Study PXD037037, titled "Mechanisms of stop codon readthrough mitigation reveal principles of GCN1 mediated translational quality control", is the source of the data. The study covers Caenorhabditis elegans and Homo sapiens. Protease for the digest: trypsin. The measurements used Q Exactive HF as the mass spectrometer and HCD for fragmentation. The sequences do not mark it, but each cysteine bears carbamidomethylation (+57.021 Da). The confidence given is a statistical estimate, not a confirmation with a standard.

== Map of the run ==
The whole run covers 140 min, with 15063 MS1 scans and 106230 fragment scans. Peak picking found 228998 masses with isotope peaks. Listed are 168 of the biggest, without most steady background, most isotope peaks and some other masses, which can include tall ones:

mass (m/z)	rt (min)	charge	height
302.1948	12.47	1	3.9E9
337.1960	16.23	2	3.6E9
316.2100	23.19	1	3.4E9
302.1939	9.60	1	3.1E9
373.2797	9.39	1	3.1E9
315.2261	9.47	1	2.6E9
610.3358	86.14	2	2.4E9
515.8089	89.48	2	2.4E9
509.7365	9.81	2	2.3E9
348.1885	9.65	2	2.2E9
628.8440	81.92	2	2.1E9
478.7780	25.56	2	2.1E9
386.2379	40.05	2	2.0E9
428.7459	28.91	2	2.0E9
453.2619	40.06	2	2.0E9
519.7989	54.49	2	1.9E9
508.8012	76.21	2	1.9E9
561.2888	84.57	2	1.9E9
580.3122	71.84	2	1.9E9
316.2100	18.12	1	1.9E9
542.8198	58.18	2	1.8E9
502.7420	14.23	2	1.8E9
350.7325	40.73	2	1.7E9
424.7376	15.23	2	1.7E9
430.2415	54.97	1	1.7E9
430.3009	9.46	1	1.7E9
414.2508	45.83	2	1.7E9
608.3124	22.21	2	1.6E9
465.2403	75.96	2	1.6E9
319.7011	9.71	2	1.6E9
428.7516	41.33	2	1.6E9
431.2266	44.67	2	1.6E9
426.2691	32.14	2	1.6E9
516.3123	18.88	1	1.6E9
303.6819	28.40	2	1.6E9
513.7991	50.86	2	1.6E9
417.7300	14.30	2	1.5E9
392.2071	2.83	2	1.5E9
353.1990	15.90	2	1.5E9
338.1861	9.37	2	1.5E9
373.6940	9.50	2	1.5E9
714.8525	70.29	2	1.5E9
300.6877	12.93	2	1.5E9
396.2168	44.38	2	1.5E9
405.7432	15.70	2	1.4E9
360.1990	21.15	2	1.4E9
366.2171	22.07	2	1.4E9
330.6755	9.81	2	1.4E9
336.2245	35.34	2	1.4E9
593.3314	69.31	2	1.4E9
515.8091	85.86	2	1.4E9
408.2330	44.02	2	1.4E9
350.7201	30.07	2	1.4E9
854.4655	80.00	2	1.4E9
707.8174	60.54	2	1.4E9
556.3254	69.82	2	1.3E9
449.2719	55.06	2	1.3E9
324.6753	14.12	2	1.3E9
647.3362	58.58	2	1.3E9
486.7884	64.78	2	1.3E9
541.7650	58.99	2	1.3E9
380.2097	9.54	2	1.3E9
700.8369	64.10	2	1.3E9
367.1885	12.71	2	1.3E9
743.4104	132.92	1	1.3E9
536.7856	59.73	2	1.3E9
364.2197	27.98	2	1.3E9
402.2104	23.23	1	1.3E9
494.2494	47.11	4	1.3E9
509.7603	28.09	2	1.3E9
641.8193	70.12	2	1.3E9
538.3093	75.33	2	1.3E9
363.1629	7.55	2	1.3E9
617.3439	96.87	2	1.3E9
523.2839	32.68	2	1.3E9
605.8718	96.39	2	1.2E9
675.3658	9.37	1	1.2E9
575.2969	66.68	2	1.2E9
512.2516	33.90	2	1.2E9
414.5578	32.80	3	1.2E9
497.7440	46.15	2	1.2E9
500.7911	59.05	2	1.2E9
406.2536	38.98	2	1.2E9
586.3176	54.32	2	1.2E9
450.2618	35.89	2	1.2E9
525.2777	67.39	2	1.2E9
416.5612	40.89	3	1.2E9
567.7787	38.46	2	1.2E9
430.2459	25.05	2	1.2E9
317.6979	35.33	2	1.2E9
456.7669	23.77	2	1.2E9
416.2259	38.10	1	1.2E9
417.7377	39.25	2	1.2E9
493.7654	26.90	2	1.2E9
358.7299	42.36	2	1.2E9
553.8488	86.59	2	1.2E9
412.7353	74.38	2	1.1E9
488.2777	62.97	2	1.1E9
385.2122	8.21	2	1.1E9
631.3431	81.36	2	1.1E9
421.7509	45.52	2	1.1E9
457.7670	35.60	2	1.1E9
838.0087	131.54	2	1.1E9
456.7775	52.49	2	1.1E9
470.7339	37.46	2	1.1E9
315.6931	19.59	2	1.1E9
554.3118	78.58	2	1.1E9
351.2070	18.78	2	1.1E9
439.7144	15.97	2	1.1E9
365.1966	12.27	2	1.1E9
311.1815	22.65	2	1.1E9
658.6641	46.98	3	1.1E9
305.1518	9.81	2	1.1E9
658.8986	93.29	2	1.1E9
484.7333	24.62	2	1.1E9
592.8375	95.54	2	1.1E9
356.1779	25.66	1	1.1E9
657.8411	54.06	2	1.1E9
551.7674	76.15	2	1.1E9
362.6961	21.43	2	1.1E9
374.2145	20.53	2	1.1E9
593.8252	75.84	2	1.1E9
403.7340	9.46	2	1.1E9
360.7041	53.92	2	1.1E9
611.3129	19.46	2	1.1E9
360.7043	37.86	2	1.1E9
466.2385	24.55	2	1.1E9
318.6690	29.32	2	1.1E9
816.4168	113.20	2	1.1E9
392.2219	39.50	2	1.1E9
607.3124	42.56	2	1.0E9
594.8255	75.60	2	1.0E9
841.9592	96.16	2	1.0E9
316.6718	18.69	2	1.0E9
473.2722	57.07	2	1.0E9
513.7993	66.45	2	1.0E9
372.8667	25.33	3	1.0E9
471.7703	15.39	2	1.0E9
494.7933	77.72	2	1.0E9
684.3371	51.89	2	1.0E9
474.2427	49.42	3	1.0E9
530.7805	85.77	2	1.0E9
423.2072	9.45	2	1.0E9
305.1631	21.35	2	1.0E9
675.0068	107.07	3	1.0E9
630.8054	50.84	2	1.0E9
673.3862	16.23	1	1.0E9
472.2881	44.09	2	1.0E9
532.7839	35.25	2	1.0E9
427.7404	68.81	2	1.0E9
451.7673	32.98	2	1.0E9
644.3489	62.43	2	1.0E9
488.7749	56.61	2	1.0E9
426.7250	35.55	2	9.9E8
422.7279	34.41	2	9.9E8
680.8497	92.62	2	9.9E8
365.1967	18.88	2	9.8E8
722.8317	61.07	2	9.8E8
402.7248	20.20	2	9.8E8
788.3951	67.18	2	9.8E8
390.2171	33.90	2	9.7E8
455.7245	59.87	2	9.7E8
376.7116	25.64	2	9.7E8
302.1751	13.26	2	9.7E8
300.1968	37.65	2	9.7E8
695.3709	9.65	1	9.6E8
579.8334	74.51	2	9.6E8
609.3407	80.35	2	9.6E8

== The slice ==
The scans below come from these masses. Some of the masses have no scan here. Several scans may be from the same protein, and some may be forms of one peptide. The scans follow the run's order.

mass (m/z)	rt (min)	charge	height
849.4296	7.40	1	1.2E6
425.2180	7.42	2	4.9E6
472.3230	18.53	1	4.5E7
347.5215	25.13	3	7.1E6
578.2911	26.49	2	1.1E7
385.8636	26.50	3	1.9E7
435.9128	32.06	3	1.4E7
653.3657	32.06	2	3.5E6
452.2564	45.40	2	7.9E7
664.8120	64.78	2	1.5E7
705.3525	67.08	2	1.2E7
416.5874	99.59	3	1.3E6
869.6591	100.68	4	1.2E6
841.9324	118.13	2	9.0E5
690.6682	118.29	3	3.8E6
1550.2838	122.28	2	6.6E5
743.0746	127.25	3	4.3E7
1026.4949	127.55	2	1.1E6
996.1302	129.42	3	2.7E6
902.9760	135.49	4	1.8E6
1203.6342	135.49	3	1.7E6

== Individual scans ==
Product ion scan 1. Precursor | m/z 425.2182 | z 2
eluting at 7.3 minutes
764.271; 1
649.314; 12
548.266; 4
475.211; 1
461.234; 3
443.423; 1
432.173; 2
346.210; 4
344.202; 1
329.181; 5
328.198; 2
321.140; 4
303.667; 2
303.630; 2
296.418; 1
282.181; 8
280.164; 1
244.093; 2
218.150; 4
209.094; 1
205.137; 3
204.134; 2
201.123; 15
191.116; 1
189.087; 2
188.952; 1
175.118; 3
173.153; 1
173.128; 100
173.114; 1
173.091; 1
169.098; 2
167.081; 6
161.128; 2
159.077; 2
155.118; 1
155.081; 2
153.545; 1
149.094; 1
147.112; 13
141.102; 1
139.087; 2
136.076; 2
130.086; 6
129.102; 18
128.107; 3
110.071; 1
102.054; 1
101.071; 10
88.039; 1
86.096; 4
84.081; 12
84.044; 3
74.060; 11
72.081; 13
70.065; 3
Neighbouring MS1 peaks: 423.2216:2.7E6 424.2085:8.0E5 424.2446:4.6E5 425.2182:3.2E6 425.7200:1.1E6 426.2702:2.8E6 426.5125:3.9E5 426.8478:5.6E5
Marked peaks:
147.112: y1 +K
218.150: y2 +A
346.210: y3 +Q
461.234: y4 +D
548.266: y5 +S
649.314: y6 +T
201.123: b2 +TV
129.102: y1-H2O
130.086: y1-NH3
328.198: y3-H2O
329.181: y3-NH3
74.060: a1
173.128: a2
189.087: int TS
244.093: int DQ
432.173: int TSDQ
72.081: V immonium
84.044: Q-NH3 immonium
84.081: K-NH3 immonium
88.039: D immonium
101.071: Q immonium
First choice: TVTSDQAK
Reliability: 0.99
From: Protein MGARP (MGARP, Q8TDB4, Homo sapiens)

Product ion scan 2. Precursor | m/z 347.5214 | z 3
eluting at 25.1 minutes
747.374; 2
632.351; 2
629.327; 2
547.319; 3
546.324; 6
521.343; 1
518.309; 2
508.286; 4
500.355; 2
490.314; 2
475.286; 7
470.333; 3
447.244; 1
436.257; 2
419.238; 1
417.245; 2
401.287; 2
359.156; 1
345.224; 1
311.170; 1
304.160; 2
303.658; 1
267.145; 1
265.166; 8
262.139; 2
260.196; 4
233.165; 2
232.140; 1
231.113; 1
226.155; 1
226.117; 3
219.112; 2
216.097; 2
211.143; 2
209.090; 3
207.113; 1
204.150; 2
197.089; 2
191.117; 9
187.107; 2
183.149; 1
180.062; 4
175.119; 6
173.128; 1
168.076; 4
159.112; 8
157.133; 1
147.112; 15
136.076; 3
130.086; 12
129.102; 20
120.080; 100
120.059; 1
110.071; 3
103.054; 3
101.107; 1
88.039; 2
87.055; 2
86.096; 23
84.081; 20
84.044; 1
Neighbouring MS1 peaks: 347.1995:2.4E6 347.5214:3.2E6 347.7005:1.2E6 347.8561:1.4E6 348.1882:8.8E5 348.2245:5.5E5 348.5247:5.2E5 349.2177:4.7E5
Marked peaks:
147.112: y1 +K
359.156: b3 +KDD
747.374: b6 +KM(+15.99)L
129.102: y1-H2O
130.086: y1-NH3
226.117: b2-H2O
101.107: a1
84.081: K-NH3 immonium
86.096: L/I immonium
88.039: D immonium
120.080: F immonium
First choice: KDDKM(+15.99)LFK
Reliability: 0.25
From: Testicular spindle-associated protein SHCBP1L (SHCBP1L, Q9BZQ2, Homo sapiens), if the peptide is right

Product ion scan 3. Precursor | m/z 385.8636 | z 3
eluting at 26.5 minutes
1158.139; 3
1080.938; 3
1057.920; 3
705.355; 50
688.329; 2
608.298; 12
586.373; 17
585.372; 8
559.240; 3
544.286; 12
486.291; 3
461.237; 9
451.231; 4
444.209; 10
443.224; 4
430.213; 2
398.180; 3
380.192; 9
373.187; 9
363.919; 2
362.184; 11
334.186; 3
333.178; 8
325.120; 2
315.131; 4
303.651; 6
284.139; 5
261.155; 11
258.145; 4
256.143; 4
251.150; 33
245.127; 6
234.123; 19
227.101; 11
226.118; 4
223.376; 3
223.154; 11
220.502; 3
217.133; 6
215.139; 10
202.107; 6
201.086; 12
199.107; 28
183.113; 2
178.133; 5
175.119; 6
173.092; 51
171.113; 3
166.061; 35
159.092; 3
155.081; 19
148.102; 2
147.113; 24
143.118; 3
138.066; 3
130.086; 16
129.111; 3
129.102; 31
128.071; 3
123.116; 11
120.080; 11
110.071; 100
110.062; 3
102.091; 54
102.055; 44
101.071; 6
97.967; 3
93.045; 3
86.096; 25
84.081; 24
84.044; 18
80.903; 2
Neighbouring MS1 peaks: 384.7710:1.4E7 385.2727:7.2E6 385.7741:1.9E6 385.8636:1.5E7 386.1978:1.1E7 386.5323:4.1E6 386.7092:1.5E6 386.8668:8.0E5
Marked peaks:
147.113: y1 +K
333.178: y3 +GE
461.237: y4 +Q
608.298: y5 +F
705.355: y6 +P
362.184: y9+++ +EIH
201.086: b2 +AE
451.231: b4 +IH
226.118: b4++
129.102: y1-H2O
130.086: y1-NH3
258.145: y2-H2O
443.224: y4-H2O
444.209: y4-NH3
688.329: y6-NH3
173.092: a2
380.192: parent-NH3+++
315.131: int QGE
373.187: int PFQ
84.044: E-H2O immonium
84.081: K-NH3 immonium
86.096: L/I immonium
101.071: Q immonium
102.055: E immonium
110.071: H immonium
120.080: F immonium
First choice: AEIHPFQGEK
Reliability: 0.99
From: Protein MGARP (MGARP, Q8TDB4, Homo sapiens)

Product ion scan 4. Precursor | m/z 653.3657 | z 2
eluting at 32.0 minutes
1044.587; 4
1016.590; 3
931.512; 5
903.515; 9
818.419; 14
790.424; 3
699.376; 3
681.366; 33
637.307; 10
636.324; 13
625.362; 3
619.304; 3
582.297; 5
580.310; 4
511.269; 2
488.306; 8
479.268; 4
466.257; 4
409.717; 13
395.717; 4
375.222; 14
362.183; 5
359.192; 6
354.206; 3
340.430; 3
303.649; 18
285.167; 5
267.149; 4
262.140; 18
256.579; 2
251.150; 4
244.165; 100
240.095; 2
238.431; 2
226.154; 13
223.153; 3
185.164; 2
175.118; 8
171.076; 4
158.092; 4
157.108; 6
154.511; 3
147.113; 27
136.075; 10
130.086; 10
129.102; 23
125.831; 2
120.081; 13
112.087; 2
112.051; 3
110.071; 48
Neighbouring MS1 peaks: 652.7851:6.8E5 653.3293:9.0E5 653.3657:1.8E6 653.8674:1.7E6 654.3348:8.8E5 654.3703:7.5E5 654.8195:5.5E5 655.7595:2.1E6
Marked peaks:
147.113: y1 +K
262.140: y2 +D
375.222: y3 +L
488.306: y4 +L
625.362: y5 +H
285.167: b2 +RQ
511.269: b4 +PE
582.297: b5 +A
681.366: b6 +V
818.419: b7 +H
409.717: b7++
931.512: b8 +L
466.257: b8++
1044.587: b9 +L
580.310: b10++ +D
129.102: y1-H2O
130.086: y1-NH3
354.206: y6-NH3++
790.424: a7
903.515: a8
1016.590: a9
223.153: int HL-CO
251.150: int HL
110.071: H immonium
112.087: R-NH3 immonium
First choice: RQPEAVHLLDK
Reliability: 0.99
From: Nuclear pore complex protein Nup205 (NUP205, Q92621, Homo sapiens)

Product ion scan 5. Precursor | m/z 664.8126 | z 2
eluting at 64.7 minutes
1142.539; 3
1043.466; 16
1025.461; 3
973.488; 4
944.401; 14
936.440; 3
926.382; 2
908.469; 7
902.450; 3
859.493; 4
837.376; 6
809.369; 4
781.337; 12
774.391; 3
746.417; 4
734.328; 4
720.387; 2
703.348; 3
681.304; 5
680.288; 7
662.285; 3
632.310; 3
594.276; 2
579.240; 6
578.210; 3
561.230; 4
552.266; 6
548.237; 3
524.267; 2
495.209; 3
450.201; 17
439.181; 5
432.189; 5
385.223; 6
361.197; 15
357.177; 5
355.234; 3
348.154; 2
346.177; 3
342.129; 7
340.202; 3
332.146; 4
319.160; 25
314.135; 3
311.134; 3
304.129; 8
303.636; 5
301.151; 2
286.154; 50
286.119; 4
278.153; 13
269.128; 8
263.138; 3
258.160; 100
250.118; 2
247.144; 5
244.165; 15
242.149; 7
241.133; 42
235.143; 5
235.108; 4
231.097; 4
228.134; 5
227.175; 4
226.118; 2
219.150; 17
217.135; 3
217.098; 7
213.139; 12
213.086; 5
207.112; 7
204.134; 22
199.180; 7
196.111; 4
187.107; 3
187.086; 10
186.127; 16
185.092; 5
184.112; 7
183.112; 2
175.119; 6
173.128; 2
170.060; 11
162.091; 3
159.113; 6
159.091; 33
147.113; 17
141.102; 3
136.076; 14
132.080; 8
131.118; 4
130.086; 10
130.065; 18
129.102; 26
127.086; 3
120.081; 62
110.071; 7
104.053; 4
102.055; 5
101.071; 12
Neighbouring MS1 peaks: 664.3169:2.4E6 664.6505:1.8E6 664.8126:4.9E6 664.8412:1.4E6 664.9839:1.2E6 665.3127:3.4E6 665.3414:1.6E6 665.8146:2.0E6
Marked peaks:
147.113: y1 +K
204.134: y2 +G
319.160: y3 +N(+0.98)
450.201: y4 +M
579.240: y5 +E
680.288: y6 +T
781.337: y7 +T
944.401: y8 +Y
1043.466: y9 +V
1142.539: y10 +V
286.154: b2 +WV
385.223: b3 +V
129.102: y1-H2O
130.086: y1-NH3
187.107: y2-NH3
301.151: y3-H2O
432.189: y4-H2O
561.230: y5-H2O
662.285: y6-H2O
926.382: y8-H2O
1025.461: y9-H2O
258.160: a2
213.086: int TE-H2O
231.097: int TE
235.143: int VY-CO
263.138: int VY
314.135: int TTE-H2O
332.146: int TTE
495.209: int YTTE
102.055: E immonium
104.053: M immonium
136.076: Y immonium
159.091: W immonium
First choice: WVVYTTEMN(+0.98)GK
Reliability: 0.99
From: NADH dehydrogenase [ubiquinone] 1 alpha subcomplex subunit 12 (NDUFA12, Q9UI09, Homo sapiens)

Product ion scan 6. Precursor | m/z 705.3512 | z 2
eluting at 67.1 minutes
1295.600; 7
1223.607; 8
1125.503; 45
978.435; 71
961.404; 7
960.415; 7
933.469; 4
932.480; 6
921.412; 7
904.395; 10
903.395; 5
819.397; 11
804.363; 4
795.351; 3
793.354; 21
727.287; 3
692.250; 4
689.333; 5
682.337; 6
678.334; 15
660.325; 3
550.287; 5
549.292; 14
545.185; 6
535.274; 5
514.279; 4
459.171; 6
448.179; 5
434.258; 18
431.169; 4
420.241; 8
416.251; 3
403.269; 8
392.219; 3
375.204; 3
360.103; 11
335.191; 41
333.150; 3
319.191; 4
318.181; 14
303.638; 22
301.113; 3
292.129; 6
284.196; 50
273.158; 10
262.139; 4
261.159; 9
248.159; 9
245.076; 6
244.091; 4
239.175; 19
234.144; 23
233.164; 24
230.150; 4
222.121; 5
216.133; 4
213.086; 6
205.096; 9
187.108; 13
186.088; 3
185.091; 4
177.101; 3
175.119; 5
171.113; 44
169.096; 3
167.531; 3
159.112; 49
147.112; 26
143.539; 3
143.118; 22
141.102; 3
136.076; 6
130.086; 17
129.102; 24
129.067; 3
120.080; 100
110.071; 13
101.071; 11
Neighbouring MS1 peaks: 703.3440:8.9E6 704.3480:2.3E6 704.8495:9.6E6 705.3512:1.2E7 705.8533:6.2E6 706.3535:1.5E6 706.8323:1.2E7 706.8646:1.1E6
Marked peaks:
147.112: y1 +K
248.159: y2 +T
319.191: y3 +A
420.241: y4 +T
535.274: y5 +D
682.337: y6 +F
819.397: y7 +H
932.480: y8 +L
1223.607: y11 +SGF
187.108: b2 +SV
129.102: y1-H2O
130.086: y1-NH3
230.150: y2-H2O
169.096: b2-H2O
159.112: a2
292.129: int SGF
318.181: int GFL
110.071: H immonium
120.080: F immonium
First choice: SVSGFLHFDTATK
Reliability: 0.90
From: Nuclear pore complex protein Nup205 (NUP205, Q92621, Homo sapiens)
Probably mixed in: IGIFGQDEDVTSK, 2+, precursor 704.85. Ions: b2 171.113, y2 234.144, b3 284.196, y3 335.191, y4 434.258, y7 793.354, y8 921.412, y9 978.435, y10 1125.503, y12 1295.600

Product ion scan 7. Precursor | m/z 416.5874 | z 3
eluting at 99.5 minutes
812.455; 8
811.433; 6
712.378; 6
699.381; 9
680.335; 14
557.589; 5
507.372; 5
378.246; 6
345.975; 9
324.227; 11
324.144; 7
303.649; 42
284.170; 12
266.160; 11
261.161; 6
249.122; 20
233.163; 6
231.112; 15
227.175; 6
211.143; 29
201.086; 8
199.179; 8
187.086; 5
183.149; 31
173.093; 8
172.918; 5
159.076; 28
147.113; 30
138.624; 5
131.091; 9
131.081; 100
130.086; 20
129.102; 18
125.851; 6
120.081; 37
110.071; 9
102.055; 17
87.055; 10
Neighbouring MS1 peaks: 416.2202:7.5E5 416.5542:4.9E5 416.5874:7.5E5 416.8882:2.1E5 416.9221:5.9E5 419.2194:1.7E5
Marked peaks:
147.113: y1 +K
284.170: y2 +H
712.378: y5 +ELW
811.433: y6 +V
211.143: b2 +IP
324.227: b3 +L
129.102: y1-H2O
130.086: y1-NH3
266.160: y2-H2O
183.149: a2
102.055: E immonium
110.071: H immonium
First choice: IPLLVELWHK
Reliability: 0.99
From: Centrosomal protein of 120 kDa (CEP120, Q8N960, Homo sapiens)

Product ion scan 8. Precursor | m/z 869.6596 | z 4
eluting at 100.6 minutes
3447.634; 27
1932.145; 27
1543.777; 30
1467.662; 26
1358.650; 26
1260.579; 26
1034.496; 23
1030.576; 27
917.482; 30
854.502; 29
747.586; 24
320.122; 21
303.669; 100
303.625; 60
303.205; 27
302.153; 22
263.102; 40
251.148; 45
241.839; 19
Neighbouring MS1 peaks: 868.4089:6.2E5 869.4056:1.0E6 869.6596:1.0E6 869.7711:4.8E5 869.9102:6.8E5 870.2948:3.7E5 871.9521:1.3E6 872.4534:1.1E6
Marked peaks:
917.482: y7
1030.576: y8 +L
263.102: b2 +FD
320.122: b3 +G
First choice: FDGEQLATDPVDHTDQPEFATELAWEIDRK selected as M+2
Reliability: 0.60
From: Centrosomal protein of 120 kDa (CEP120, Q8N960, Homo sapiens), if the peptide is right

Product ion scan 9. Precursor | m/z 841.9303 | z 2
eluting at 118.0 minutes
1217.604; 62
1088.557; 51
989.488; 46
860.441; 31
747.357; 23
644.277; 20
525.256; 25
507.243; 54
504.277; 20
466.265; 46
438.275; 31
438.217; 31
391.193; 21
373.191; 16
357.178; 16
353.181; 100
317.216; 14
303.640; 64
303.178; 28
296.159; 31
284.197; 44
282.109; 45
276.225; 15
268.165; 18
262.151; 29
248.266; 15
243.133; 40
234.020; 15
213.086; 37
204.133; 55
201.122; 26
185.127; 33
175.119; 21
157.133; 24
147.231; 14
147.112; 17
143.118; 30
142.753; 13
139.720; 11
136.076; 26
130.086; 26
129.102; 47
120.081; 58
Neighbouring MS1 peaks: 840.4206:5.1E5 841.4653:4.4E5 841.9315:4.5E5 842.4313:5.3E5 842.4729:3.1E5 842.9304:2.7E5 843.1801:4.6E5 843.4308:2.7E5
Marked peaks:
175.119: y1 +R
262.151: y2 +S
391.193: y3 +E
504.277: y4 +I
747.357: y6 +NE
860.441: y7 +L
989.488: y8 +E
1088.557: y9 +V
1217.604: y10 +E
296.159: b3 +(-17.03)-QAI
353.181: b4 +G
466.265: b5 +I
268.165: a3
284.197: int IGI
357.178: int ELN
First choice: (-17.03)-QAIGIEVELNEIESR
Reliability: 0.99
From: Nuclear pore complex protein Nup205 (NUP205, Q92621, Homo sapiens)

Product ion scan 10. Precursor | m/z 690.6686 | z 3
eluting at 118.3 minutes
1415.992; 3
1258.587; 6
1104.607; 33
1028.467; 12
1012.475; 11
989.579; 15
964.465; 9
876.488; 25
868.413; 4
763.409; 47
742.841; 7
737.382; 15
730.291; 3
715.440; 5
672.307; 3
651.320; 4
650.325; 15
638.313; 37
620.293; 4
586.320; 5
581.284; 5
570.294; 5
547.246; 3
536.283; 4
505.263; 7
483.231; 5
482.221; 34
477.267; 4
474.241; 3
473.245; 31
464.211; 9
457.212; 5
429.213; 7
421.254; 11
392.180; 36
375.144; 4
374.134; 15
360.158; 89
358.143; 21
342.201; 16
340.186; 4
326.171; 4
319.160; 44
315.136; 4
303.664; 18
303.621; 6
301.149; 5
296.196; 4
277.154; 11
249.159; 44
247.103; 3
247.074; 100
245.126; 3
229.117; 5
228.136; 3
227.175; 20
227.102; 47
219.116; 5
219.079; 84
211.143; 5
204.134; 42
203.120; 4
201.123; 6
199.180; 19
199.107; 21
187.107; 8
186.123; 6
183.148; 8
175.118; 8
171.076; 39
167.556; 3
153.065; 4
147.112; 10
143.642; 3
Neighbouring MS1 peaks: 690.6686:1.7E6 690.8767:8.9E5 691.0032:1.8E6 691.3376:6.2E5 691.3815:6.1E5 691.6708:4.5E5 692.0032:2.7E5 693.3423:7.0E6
Marked peaks:
147.112: y1 +K
204.134: y2 +G
319.160: y3 +N(+0.98)
482.221: y4 +Y
638.313: y6 +GV
737.382: y7 +V
868.413: y8 +M
1012.475: y10 +GS
1258.587: y12 +M(+15.99)V
742.841: y14++ +PE
247.074: b2 +DM
360.158: b3 +I
473.245: b4 +I
586.320: b5 +L
186.123: y2-H2O
187.107: y2-NH3
301.149: y3-H2O
464.211: y4-H2O
219.079: a2
183.148: int LP-CO
199.107: int PE-CO
199.180: int II-CO
211.143: int LP
227.102: int PE
227.175: int II
340.186: int LPE
374.134: int PEM(+15.99)
First choice: DMIILPEM(+15.99)VGSMVGVYN(+0.98)GK
Reliability: 0.75
Alternative assignments: DMIILPEMVGSM(+15.99)VGVYN(+0.98)GK (0.20)
From: Small ribosomal subunit protein uS19 (RPS15, P62841, Homo sapiens)

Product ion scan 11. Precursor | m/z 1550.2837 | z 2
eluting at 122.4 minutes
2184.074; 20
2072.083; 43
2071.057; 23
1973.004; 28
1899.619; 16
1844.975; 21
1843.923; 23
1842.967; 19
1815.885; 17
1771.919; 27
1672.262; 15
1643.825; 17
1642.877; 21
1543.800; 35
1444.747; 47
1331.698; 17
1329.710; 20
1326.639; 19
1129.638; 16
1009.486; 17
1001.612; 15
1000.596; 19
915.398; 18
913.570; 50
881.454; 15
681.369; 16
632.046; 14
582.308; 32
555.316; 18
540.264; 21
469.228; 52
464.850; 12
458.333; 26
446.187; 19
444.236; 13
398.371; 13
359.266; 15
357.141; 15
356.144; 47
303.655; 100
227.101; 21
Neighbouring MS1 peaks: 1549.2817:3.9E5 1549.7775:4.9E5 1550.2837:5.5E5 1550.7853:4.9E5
Marked peaks:
359.266: y3 +VIK
458.333: y4 +V
913.570: y9
1000.596: y10 +S
1129.638: y11 +E
1329.710: y13 +AE
1444.747: y14 +D
1543.800: y15 +V
1642.877: y16 +V
1771.919: y17 +E
1842.967: y18 +A
2071.057: y20 +VE
446.187: b5
1326.639: b13
357.141: b4-H2O
1009.486: b10-H2O
356.144: int PEE
469.228: int PEEL
582.308: int PEELI
First choice: ASSEAPEELIVEAEVVDAEESPSATVVVIK selected as M+2
Reliability: 0.90
From: Protein MGARP (MGARP, Q8TDB4, Homo sapiens)

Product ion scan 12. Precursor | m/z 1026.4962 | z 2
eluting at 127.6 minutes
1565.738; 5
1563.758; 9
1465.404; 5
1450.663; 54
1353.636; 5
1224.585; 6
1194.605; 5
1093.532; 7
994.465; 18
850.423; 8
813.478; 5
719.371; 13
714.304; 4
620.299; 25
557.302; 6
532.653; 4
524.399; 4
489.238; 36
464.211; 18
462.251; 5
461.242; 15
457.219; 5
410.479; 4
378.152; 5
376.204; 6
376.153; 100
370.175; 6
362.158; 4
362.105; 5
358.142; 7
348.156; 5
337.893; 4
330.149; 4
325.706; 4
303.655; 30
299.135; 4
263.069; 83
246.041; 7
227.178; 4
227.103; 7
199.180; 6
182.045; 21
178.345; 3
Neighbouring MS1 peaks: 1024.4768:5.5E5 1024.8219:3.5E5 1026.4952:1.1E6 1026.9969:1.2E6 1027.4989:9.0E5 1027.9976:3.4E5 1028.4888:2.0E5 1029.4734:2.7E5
Marked peaks:
464.211: y4
620.299: y6 +GV
719.371: y7 +V
850.423: y8 +M
994.465: y10 +GS
1093.532: y11 +V
1224.585: y12 +M
1353.636: y13 +E
1450.663: y14 +P
1563.758: y15 +L
263.069: b2 +DM(+15.99)
376.153: b3 +I
489.238: b4 +I
358.142: b3-H2O
348.156: a3
461.242: a4
227.103: int PE
First choice: DM(+15.99)IILPEMVGSMVGVYN(-17.03)GK
Reliability: 0.70
From: Small ribosomal subunit protein uS19 (RPS15, P62841, Homo sapiens), if the peptide is right

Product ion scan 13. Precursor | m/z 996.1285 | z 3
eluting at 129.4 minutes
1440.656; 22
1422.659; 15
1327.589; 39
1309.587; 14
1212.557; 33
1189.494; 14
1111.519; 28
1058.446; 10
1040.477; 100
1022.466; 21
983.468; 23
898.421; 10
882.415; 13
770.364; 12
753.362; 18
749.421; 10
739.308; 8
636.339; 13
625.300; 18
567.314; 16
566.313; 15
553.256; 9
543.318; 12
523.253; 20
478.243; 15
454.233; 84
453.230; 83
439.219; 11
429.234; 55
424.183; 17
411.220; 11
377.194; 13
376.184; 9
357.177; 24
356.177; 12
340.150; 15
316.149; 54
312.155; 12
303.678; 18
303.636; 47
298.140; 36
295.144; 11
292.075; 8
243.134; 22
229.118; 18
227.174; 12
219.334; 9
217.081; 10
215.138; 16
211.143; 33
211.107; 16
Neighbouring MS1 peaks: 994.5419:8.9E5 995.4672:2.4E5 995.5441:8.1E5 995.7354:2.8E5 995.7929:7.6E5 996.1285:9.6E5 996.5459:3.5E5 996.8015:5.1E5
Marked peaks:
377.194: y3 +AMR
478.243: y4 +T
753.362: y6 +QF
882.415: y7 +E
983.468: y8 +T
1040.477: y9 +G
1111.519: y10 +A
1212.557: y11 +T
1327.589: y12 +D
1440.656: y13 +L
357.177: b3 +QVE
1022.466: y9-H2O
1309.587: y12-H2O
1422.659: y13-H2O
211.107: b2-NH3
340.150: b3-NH3
439.219: b4-NH3
553.256: b5-H2O
First choice: QVEVDGQQCM(+15.99)LEILDTAGTEQFTAMR
Reliability: 0.90
From: Ras-related protein Rap-1 (rap-1, Q18246, Caenorhabditis elegans)

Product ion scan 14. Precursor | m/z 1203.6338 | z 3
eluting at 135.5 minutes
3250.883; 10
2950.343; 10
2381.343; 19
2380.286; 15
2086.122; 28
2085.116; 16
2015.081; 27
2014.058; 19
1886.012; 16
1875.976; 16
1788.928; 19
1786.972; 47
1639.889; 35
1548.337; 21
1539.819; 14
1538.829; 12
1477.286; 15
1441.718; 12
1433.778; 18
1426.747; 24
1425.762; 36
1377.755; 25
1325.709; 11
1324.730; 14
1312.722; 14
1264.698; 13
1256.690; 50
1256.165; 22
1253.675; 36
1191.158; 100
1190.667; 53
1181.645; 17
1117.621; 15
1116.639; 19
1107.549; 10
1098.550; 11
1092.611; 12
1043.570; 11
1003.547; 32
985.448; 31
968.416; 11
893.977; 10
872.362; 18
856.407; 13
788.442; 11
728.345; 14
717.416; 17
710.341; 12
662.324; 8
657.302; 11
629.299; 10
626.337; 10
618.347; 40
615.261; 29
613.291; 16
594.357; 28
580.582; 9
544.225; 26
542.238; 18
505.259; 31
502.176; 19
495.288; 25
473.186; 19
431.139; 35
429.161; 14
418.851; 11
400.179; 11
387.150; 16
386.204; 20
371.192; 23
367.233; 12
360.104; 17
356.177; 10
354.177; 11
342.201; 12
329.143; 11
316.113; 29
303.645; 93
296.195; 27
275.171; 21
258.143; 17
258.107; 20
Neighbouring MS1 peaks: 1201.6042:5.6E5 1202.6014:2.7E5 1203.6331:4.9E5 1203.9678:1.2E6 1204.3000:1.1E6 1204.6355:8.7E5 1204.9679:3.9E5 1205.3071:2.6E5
Marked peaks:
275.171: y2 +QK
505.259: y4 +TE
618.347: y5 +L
717.416: y6 +V
788.442: y7 +A
1003.547: y9 +SQ
1116.639: y10 +L
1253.675: y11 +H
1324.730: y12 +A
1425.762: y13 +T
1538.829: y14 +L
1639.889: y15 +T
1786.972: y16 +F
893.977: y16++
1886.012: y17 +V
2014.058: y19 +GA
2085.116: y20 +A
1092.611: y21++ +V
2380.286: y23 +PV
1190.667: y23++
1256.165: y24++ +M
1312.722: y25++ +L
342.201: b3 +ILD
657.302: b6 +DEA
728.345: b7 +A
856.407: b8 +Q
985.448: b9 +E
1098.550: b10 +L
258.143: y2-NH3
386.204: y3-H2O
1181.645: y23-H2O++
710.341: b7-H2O
968.416: b9-NH3
258.107: int QE
296.195: int PVV
316.113: int DEA
329.143: int AQE
360.104: int DDE
367.233: int PVVA
371.192: int QEL
387.150: int DEAA
400.179: int EAAQ
431.139: int DDEA
473.186: int LDDE
495.288: int PVVAGA
2086.122: y20 isotope
First choice: ILDDEAAQELMPVVAGAVFTLTAHLSQAVLTEQK
Reliability: 0.99
From: Nuclear pore complex protein Nup205 (NUP205, Q92621, Homo sapiens)

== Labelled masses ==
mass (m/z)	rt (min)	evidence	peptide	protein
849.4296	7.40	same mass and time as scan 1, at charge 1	TVTSDQAK	MGARP
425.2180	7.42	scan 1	TVTSDQAK	MGARP
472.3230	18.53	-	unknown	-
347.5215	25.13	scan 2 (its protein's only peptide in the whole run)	KDDKM(+15.99)LFK (only a guess)	SHCBP1L, if the peptide is right (rests on one peptide)
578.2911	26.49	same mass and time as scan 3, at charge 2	AEIHPFQGEK	MGARP
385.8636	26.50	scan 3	AEIHPFQGEK	MGARP
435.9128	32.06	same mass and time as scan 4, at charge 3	RQPEAVHLLDK	NUP205
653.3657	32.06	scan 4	RQPEAVHLLDK	NUP205
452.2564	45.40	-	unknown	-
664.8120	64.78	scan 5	WVVYTTEMN(+0.98)GK	NDUFA12
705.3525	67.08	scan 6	SVSGFLHFDTATK	NUP205
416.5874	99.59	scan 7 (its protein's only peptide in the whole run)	IPLLVELWHK	CEP120 (rests on one peptide)
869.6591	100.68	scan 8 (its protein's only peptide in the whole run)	FDGEQLATDPVDHTDQPEFATELAWEIDRK selected as M+2 (uncertain)	CEP120, if the peptide is right (rests on one peptide)
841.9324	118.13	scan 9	(-17.03)-QAIGIEVELNEIESR	NUP205
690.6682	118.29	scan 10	DMIILPEM(+15.99)VGSMVGVYN(+0.98)GK (site uncertain)	RPS15
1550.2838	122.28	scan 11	ASSEAPEELIVEAEVVDAEESPSATVVVIK selected as M+2	MGARP
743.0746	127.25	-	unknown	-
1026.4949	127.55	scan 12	DM(+15.99)IILPEMVGSMVGVYN(-17.03)GK (uncertain)	RPS15, if the peptide is right
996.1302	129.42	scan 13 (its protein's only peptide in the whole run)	QVEVDGQQCM(+15.99)LEILDTAGTEQFTAMR	rap-1 (rests on one peptide)
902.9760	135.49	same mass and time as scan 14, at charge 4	ILDDEAAQELMPVVAGAVFTLTAHLSQAVLTEQK	NUP205
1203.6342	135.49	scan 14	ILDDEAAQELMPVVAGAVFTLTAHLSQAVLTEQK	NUP205

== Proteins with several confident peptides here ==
- Scans 1, 3 and 11: 3 peptides of Protein MGARP (MGARP, Q8TDB4, Homo sapiens). These scans cover residues 66-73, 87-96 and 105-134 of its 240 residues.
- Scans 4, 6, 9 and 14: 4 peptides of Nuclear pore complex protein Nup205 (NUP205, Q92621, Homo sapiens). These scans cover residues 31-41, 683-697, 1165-1177 and 1322-1355 of its 2012 residues.